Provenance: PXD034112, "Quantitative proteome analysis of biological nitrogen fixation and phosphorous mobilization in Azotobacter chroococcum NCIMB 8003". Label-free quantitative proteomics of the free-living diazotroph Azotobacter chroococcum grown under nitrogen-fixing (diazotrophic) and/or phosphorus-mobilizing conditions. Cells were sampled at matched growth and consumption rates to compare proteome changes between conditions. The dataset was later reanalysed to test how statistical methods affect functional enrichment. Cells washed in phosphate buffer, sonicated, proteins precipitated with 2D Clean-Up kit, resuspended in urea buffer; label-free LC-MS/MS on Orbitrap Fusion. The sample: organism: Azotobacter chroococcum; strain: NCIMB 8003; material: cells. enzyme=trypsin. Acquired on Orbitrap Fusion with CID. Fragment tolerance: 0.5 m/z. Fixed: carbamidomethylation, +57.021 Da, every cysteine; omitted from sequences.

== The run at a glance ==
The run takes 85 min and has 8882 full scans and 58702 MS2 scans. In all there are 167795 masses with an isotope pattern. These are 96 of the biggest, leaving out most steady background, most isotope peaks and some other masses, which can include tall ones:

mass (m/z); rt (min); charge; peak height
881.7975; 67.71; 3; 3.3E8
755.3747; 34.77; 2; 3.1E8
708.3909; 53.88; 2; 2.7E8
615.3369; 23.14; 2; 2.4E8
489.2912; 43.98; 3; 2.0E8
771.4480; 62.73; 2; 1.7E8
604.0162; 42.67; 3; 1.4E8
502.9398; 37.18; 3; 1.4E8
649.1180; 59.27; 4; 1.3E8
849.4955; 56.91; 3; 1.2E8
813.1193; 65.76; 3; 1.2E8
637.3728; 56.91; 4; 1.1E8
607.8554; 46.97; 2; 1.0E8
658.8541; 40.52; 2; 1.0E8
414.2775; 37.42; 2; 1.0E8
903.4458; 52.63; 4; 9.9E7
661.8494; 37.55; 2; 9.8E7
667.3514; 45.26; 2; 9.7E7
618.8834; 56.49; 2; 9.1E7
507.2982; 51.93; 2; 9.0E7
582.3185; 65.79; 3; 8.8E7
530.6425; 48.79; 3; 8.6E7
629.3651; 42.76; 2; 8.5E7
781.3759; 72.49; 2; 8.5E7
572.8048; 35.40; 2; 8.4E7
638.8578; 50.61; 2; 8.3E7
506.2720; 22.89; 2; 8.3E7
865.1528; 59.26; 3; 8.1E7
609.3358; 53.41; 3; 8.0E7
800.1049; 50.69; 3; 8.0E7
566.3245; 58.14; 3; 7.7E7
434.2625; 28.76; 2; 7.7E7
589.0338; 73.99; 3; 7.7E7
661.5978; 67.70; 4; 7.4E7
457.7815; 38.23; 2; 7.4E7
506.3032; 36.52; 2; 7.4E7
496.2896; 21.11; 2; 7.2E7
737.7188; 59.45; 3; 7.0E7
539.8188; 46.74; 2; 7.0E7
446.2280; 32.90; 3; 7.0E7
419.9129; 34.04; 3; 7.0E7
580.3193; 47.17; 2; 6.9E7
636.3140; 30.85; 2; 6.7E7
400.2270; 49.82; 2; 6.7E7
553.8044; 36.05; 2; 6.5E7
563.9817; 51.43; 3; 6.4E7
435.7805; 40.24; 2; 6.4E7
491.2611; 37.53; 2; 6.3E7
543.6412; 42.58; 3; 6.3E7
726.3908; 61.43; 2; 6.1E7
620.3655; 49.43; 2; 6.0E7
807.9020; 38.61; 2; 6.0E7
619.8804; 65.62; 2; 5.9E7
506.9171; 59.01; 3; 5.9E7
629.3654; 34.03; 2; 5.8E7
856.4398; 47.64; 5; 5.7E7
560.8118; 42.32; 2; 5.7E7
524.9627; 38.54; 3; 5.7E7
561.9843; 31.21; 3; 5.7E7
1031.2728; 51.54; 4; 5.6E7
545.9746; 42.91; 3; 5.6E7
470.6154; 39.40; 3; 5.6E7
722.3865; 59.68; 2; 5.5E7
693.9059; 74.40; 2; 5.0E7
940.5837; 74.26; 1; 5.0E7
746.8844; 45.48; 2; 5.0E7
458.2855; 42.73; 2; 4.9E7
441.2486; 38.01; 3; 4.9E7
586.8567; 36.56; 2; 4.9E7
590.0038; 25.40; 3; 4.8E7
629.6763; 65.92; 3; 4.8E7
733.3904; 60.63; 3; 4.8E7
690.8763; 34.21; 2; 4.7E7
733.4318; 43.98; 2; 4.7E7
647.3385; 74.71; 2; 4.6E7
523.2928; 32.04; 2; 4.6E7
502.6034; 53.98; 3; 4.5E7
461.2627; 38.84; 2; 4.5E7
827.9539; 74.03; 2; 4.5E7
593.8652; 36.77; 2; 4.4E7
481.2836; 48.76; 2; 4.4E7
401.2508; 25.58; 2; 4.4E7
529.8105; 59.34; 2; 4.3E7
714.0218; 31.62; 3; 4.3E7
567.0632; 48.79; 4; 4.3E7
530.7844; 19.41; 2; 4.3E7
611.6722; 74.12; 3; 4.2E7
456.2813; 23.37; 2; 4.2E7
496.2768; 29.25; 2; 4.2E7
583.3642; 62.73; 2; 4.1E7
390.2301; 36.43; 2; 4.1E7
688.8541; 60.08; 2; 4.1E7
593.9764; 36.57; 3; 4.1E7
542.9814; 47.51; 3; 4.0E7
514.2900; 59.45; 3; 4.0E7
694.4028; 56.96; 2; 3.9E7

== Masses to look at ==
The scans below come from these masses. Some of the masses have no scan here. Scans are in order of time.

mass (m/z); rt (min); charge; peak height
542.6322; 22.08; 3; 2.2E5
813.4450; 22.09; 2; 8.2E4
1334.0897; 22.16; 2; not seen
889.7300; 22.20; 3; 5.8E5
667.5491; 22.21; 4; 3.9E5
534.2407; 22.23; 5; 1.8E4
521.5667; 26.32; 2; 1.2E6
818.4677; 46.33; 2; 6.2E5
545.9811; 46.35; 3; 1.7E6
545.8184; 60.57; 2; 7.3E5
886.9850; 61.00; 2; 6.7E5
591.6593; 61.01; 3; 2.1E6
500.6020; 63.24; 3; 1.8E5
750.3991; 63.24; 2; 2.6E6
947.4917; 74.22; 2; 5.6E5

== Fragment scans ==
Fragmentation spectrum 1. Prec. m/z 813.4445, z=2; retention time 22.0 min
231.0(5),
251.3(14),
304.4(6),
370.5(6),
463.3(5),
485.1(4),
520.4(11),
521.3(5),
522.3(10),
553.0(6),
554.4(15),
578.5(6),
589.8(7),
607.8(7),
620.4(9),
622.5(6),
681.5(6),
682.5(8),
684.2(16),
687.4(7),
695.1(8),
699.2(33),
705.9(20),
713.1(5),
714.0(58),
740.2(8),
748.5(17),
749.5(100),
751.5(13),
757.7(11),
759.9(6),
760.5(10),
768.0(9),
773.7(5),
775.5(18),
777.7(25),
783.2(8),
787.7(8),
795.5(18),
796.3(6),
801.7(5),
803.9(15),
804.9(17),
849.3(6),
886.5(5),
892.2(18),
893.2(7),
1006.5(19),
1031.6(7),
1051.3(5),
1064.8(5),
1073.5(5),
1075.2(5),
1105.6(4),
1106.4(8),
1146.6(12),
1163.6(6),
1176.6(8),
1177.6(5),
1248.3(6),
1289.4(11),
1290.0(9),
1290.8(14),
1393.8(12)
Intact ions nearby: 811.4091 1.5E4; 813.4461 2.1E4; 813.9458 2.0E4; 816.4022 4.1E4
Possible sequences:
  AKHLAVNDQSVTQSK	firm, 99%
What each peak is:
y(4)	463.3
b(6)	620.4
y(13)++	714.0
y(7)-NH3	760.5
b(8)	849.3
y(8)	892.2
y(8) iso1	893.2
y(9)	1006.5
y(10)	1105.6
b(11)-NH3	1146.6
b(11)	1163.6
y(11)	1176.6
y(11) iso1	1177.6
y(12)	1289.4

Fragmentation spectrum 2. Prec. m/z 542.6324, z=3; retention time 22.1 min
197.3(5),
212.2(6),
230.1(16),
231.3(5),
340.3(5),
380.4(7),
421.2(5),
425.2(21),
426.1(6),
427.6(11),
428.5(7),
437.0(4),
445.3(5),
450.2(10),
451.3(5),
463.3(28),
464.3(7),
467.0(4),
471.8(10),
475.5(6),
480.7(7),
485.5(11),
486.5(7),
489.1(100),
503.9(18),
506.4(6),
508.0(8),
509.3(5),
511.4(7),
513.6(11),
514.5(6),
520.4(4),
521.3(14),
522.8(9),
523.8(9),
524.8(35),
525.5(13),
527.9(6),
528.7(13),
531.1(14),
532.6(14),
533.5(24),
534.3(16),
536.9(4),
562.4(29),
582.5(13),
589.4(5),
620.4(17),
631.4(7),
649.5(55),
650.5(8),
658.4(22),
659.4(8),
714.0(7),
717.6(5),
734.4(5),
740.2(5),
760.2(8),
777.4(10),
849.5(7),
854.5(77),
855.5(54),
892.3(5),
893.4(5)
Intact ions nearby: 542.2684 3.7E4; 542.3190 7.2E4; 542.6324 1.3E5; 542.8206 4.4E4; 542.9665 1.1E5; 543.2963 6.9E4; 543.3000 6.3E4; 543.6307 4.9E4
The same neutral mass as scan 1, in a different charge state and at about the same time. Recurring here: that scan's b(6), b(8), y(4) and y(13)++.
Possible sequences:
  AKHLAVNDQSVTQSK	firm, 99%
What each peak is:
b(8)++	425.2
y(4)-H2O	445.3
b(4)	450.2
y(4)	463.3
y(4) iso1	464.3
b(9)++	489.1
y(9)++	503.9
b(5)	521.3
b(10)-H2O++	523.8
y(5)	562.4
b(11)++	582.5
b(6)	620.4
y(6)-H2O	631.4
y(6)	649.5
y(6) iso1	650.5
y(13)++	714.0
b(7)	734.4
y(7)	777.4
b(8)	849.5

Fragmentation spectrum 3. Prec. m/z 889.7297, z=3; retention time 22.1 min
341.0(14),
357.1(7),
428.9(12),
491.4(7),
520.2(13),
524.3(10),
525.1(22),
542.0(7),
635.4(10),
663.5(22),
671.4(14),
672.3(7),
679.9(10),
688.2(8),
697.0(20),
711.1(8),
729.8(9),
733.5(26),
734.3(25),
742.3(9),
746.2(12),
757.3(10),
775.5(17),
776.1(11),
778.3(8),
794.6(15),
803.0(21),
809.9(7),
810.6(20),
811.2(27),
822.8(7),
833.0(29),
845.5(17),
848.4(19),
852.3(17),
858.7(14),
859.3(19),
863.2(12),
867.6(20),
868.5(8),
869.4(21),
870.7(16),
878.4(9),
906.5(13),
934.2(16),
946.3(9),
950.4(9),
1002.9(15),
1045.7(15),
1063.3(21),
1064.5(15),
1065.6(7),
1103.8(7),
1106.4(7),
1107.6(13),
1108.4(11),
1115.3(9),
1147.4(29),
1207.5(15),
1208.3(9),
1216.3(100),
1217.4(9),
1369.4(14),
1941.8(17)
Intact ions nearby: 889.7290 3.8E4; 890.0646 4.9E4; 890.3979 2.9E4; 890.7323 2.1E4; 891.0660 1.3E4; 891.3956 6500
Possible sequences:
  VHHSSDDGDLPDSQQDAEEDKQSK	firm, 99%
What each peak is:
b(3)-NH3	357.1
a(5)	520.2
y(9)++	525.1
y(12)++	697.0
b(7)	778.3
y(14)++	803.0
b(15)++	809.9
y(22)+++	811.2
y(15)++	859.3
y(7)	863.2
b(16)++	867.6
y(8)	934.2
b(9)	950.4
y(18)++	1002.9
b(10)	1063.3
b(10) iso1	1064.5
y(20)++	1103.8
y(21)++	1147.4
y(22)++	1216.3

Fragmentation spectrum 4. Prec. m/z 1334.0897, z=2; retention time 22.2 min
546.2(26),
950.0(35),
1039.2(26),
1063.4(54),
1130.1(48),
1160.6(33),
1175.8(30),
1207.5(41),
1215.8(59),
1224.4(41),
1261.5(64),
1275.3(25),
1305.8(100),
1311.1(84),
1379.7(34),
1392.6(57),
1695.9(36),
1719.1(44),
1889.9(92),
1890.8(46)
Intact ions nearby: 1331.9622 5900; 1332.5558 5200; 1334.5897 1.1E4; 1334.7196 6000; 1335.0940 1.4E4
Possible sequences:
  VHHSSDDGDLPDSQQDAEEDKQSK	good, 90%
What each peak is:
b(10)	1063.4
b(11)	1160.6
y(22)++	1215.8
b(12)	1275.3
y(11)	1305.8
y(12)	1392.6
y(17)	1889.9
y(17) iso1	1890.8

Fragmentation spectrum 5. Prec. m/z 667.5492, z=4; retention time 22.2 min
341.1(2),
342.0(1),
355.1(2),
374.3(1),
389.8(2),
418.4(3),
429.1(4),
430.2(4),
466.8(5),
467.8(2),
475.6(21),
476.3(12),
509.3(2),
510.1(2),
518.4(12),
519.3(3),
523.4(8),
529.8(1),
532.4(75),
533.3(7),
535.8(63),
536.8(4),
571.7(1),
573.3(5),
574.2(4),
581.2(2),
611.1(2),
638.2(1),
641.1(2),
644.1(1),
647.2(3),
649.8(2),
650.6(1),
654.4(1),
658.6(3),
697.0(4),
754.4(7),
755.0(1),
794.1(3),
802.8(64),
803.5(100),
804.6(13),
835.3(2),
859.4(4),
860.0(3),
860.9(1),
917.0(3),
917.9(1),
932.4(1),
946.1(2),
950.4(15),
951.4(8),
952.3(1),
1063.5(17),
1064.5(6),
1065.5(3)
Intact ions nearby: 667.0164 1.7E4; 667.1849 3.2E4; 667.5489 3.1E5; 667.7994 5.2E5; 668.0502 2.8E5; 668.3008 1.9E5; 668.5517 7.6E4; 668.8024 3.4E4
The same neutral mass as scan 3, at another charge and at about the same time. Shared peaks include that scan's b(9), b(10), y(12)++, y(14)++ and y(15)++.
Possible sequences:
  VHHSSDDGDLPDSQQDAEEDKQSK	good, 90%
What each peak is:
b(9)++	475.6
b(10)++	532.4
y(14)+++	535.8
y(12)++	697.0
y(13)++	754.4
y(14)++	802.8
y(15)++	859.4
y(16)++	917.0
b(9)	950.4
b(9) iso1	951.4
b(10)	1063.5
b(10) iso1	1064.5

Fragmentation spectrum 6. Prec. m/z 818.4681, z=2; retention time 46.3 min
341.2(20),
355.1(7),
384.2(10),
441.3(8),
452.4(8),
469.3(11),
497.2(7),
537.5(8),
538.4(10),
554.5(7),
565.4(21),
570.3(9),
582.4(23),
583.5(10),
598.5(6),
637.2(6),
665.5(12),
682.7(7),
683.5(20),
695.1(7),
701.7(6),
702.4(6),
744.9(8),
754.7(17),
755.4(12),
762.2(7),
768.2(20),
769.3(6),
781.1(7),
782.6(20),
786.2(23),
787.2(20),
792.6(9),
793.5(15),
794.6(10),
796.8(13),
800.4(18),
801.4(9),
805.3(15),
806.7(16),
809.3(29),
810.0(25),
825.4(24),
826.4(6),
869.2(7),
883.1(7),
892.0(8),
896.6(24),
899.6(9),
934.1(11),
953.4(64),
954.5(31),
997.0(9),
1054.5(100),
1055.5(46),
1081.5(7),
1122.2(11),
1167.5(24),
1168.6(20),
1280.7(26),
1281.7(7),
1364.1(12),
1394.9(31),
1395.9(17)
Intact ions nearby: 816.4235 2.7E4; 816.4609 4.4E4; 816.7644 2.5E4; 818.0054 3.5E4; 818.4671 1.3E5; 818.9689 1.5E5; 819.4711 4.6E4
Possible sequences:
  LKNLLTGAGTETVYR	firm, 99%
What each peak is:
a(4)	441.3
b(4)-NH3	452.4
b(4)	469.3
y(4)	538.4
a(5)	554.5
b(5)-NH3	565.4
b(5)	582.4
b(5) iso1	583.5
b(6)-H2O	665.5
b(6)	683.5
y(14)++	762.2
y(6)	768.2
y(6) iso1	769.3
b(8)-H2O	793.5
p-H2O++	809.3
y(7)	825.4
y(7) iso1	826.4
y(8)	896.6
y(9)	953.4
y(9) iso1	954.5
y(10)	1054.5
y(10) iso1	1055.5
b(11)-NH3	1081.5
y(11)	1167.5
y(11) iso1	1168.6
y(12)	1280.7
y(13)	1394.9
y(13) iso1	1395.9

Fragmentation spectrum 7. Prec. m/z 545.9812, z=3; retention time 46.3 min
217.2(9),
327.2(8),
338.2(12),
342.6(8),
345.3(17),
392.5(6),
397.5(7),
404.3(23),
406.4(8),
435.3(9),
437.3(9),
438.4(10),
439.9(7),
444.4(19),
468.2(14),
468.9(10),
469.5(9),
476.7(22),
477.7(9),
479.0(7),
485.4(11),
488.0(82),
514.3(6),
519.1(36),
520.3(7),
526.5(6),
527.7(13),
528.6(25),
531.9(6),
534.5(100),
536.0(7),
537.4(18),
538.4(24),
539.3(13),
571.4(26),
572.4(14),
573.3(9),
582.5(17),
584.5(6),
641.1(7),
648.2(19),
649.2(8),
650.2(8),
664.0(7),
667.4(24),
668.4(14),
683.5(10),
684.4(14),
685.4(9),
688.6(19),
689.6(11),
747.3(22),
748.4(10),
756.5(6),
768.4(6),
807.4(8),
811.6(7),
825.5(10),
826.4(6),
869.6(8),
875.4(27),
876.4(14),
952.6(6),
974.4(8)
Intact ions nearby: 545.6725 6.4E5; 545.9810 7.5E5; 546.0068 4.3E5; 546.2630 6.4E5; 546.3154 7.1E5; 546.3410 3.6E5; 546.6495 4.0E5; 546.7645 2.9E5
Same neutral mass as scan 6, in a different charge state and at about the same time. The peaks in common include that scan's b(4), b(5), b(6), y(4), y(6) and y(7).
Possible sequences:
  LKNLLTGAGTETVYR	firm, 99%
What each peak is:
y(2)	338.2
b(6)++	342.6
b(8)++	406.4
y(3)	437.3
y(8)-H2O++	439.9
b(4)	469.5
b(10)++	485.4
y(10)++	527.7
y(4)	538.4
b(5)	582.5
y(11)++	584.5
y(5)	667.4
y(5) iso1	668.4
b(6)	683.5
y(6)	768.4
b(8)	811.6
y(7)	825.5
y(7) iso1	826.4
b(10)-NH3	952.6

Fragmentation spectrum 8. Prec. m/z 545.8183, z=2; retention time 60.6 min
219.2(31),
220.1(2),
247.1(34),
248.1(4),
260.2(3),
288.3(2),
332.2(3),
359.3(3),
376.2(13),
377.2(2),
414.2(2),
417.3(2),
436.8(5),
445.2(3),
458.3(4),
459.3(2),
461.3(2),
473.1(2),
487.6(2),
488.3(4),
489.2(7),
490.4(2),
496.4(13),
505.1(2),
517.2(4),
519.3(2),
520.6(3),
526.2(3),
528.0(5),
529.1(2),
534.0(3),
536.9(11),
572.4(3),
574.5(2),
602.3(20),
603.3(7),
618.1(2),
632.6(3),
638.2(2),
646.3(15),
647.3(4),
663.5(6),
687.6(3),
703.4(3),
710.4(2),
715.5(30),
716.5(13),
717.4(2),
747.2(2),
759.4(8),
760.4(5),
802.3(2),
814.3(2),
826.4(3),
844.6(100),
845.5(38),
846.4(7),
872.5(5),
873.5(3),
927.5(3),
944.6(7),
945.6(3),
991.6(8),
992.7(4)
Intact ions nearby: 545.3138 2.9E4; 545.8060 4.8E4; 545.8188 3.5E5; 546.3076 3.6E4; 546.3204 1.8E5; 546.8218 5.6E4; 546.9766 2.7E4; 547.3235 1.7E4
Possible sequences:
  VFELNEVIK	firm, 99%
What each peak is:
a(2)	219.2
b(2)	247.1
y(2)	260.2
y(3)	359.3
b(3)	376.2
b(3) iso1	377.2
a(4)	461.3
y(4)	488.3
b(4)	489.2
b(4) iso1	490.4
y(8)++	496.4
p-H2O++	536.9
y(5)	602.3
y(6)	715.5
y(6) iso1	716.5
y(7)-H2O	826.4
y(7)	844.6
y(7) iso1	845.5
b(8)-NH3	927.5
b(8)	944.6
b(8) iso1	945.6
y(8)	991.6
y(8) iso1	992.7

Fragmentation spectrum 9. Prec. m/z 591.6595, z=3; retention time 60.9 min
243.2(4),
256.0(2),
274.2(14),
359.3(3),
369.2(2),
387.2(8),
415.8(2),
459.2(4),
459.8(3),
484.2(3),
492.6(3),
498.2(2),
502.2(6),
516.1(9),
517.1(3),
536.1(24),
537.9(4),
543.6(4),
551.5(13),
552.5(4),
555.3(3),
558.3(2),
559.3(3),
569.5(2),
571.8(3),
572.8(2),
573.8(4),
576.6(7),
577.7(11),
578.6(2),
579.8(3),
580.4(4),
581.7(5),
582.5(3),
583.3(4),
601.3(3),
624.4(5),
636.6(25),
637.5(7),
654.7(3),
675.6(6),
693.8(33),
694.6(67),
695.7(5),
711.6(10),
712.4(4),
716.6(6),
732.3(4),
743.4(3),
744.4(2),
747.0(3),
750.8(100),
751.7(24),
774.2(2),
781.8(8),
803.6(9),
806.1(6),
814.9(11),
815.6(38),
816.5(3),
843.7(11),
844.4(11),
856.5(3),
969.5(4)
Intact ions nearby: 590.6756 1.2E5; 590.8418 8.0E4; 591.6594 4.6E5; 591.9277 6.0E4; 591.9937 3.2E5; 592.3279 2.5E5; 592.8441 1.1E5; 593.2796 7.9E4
Possible sequences:
  SGELDVAALSRDELIGK	firm, 99%
What each peak is:
b(3)	274.2
b(4)-H2O	369.2
b(4)	387.2
b(5)-H2O	484.2
b(5)	502.2
y(9)++	516.1
y(10)++	551.5
y(5)	559.3
b(6)-H2O	583.3
b(6)	601.3
y(12)++	636.6
y(13)++	693.8
b(8)	743.4
y(14)++	750.8
y(15)++	814.9
y(16)++	843.7
b(9)	856.5

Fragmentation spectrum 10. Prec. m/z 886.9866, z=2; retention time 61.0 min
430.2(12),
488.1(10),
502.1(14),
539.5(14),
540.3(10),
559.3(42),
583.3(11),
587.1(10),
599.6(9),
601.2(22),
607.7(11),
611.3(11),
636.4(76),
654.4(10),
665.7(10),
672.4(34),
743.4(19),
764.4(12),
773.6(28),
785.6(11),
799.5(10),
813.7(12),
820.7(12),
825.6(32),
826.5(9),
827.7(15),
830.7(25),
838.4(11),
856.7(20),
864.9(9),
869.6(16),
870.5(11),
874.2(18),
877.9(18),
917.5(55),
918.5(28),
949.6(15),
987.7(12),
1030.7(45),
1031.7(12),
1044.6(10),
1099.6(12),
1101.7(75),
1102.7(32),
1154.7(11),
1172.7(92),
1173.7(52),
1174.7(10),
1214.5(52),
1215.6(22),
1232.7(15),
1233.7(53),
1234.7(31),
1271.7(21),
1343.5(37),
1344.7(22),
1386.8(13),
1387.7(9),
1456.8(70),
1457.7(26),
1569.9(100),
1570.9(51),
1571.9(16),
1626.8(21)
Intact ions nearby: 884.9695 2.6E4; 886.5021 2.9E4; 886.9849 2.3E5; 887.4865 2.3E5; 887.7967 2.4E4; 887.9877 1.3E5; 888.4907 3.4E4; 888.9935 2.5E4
Same neutral mass as scan 9, at another charge and at about the same time. Shared peaks include scan 9's b(5), b(6), b(8), b(9), y(5) and y(12)++.
Possible sequences:
  SGELDVAALSRDELIGK	firm, 99%
What each peak is:
y(4)	430.2
b(5)	502.1
y(5)	559.3
b(6)-H2O	583.3
y(11)++	587.1
b(6)	601.2
y(12)++	636.4
b(7)-H2O	654.4
b(7)	672.4
b(8)	743.4
b(15)++	785.6
y(7)	830.7
b(9)-H2O	838.4
b(9)	856.7
p-H2O++	877.9
y(8)	917.5
y(8) iso1	918.5
y(9)	1030.7
y(9) iso1	1031.7
b(11)	1099.6
y(10)	1101.7
y(10) iso1	1102.7
y(11)-H2O	1154.7
y(11)	1172.7
y(11) iso1	1173.7
b(12)	1214.5
b(12) iso1	1215.6
y(12)	1271.7
b(13)	1343.5
b(13) iso1	1344.7
y(13)	1386.8
y(13) iso1	1387.7
b(14)	1456.8
b(14) iso1	1457.7
b(15)	1569.9
b(15) iso1	1570.9
b(16)	1626.8

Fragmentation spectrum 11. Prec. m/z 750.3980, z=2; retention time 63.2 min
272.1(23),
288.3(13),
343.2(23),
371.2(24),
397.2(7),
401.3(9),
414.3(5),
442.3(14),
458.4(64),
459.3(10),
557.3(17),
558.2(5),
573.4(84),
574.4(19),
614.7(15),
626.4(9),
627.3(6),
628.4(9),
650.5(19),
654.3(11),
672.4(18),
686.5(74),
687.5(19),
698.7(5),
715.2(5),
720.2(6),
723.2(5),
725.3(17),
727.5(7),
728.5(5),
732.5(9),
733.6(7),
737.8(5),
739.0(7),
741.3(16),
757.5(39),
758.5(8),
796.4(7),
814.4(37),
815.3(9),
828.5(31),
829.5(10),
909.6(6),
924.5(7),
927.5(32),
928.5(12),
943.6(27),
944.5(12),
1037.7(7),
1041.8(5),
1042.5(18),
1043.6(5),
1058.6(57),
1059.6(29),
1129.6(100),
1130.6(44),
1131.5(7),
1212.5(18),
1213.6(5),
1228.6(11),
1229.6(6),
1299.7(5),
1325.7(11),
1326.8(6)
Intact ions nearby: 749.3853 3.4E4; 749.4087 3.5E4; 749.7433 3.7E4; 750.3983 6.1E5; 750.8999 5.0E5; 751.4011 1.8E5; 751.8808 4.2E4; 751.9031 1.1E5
Possible sequences:
  AEAVADDAALDGLIR	firm, 99%
What each peak is:
b(3)	272.1
y(2)	288.3
a(4)	343.2
b(4)	371.2
y(3)	401.3
a(5)	414.3
b(5)	442.3
y(4)	458.4
y(4) iso1	459.3
b(6)	557.3
b(6) iso1	558.2
y(5)	573.4
y(5) iso1	574.4
y(13)++	650.5
b(7)-H2O	654.3
b(7)	672.4
y(6)	686.5
y(6) iso1	687.5
b(8)-H2O	725.3
p-H2O++	741.3
y(7)	757.5
y(7) iso1	758.5
b(9)-H2O	796.4
b(9)	814.4
b(9) iso1	815.3
y(8)	828.5
y(8) iso1	829.5
b(10)-H2O	909.6
b(10)	927.5
b(10) iso1	928.5
y(9)	943.6
y(9) iso1	944.5
b(11)	1042.5
b(11) iso1	1043.6
y(10)	1058.6
y(10) iso1	1059.6
y(11)	1129.6
y(11) iso1	1130.6
b(13)	1212.5
b(13) iso1	1213.6
y(12)	1228.6
y(12) iso1	1229.6
y(13)	1299.7
b(14)	1325.7
b(14) iso1	1326.8

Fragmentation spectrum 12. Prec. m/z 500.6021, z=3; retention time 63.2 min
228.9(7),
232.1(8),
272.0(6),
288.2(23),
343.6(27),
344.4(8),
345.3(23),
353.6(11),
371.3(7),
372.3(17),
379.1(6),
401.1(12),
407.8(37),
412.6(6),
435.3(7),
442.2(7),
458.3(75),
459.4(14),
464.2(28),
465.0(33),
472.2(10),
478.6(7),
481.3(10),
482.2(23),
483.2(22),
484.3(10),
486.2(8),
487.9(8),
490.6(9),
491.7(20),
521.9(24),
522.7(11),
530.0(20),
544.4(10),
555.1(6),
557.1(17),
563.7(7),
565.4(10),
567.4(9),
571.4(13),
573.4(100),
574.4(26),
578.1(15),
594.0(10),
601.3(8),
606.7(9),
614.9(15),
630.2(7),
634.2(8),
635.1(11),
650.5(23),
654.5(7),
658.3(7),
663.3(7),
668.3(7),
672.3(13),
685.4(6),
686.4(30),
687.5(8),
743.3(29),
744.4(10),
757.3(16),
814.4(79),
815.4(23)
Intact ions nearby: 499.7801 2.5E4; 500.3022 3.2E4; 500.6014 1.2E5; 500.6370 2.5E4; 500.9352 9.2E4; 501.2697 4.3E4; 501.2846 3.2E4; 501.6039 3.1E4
The same neutral mass as scan 11, at another charge and at about the same time. The peaks in common include that scan's b(5), b(7), b(9), y(2), y(4), y(5), y(6) and y(13)++.
Possible sequences:
  AEAVADDAALDGLIR	firm, 99%
What each peak is:
b(3)	272.0
y(2)	288.2
b(4)	371.3
b(8)++	372.3
b(9)++	407.8
b(5)	442.2
y(4)	458.3
y(4) iso1	459.4
b(10)++	464.2
y(9)++	472.2
b(11)++	521.9
y(10)++	530.0
y(11)++	565.4
y(5)	573.4
y(5) iso1	574.4
y(12)++	614.9
y(13)++	650.5
b(14)++	663.3
b(7)	672.3
y(6)	686.4
y(6) iso1	687.5
b(8)	743.3
b(8) iso1	744.4
b(9)	814.4
b(9) iso1	815.4

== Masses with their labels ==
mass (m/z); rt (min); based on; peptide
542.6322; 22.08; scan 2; AKHLAVNDQSVTQSK
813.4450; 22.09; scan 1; AKHLAVNDQSVTQSK
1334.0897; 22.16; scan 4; VHHSSDDGDLPDSQQDAEEDKQSK
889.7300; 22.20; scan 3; VHHSSDDGDLPDSQQDAEEDKQSK
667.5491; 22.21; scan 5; VHHSSDDGDLPDSQQDAEEDKQSK
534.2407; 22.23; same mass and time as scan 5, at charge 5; VHHSSDDGDLPDSQQDAEEDKQSK
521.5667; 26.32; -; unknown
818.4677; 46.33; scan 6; LKNLLTGAGTETVYR
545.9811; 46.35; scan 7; LKNLLTGAGTETVYR
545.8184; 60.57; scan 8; VFELNEVIK
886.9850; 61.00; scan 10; SGELDVAALSRDELIGK
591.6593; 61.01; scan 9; SGELDVAALSRDELIGK
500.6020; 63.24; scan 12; AEAVADDAALDGLIR
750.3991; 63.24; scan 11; AEAVADDAALDGLIR
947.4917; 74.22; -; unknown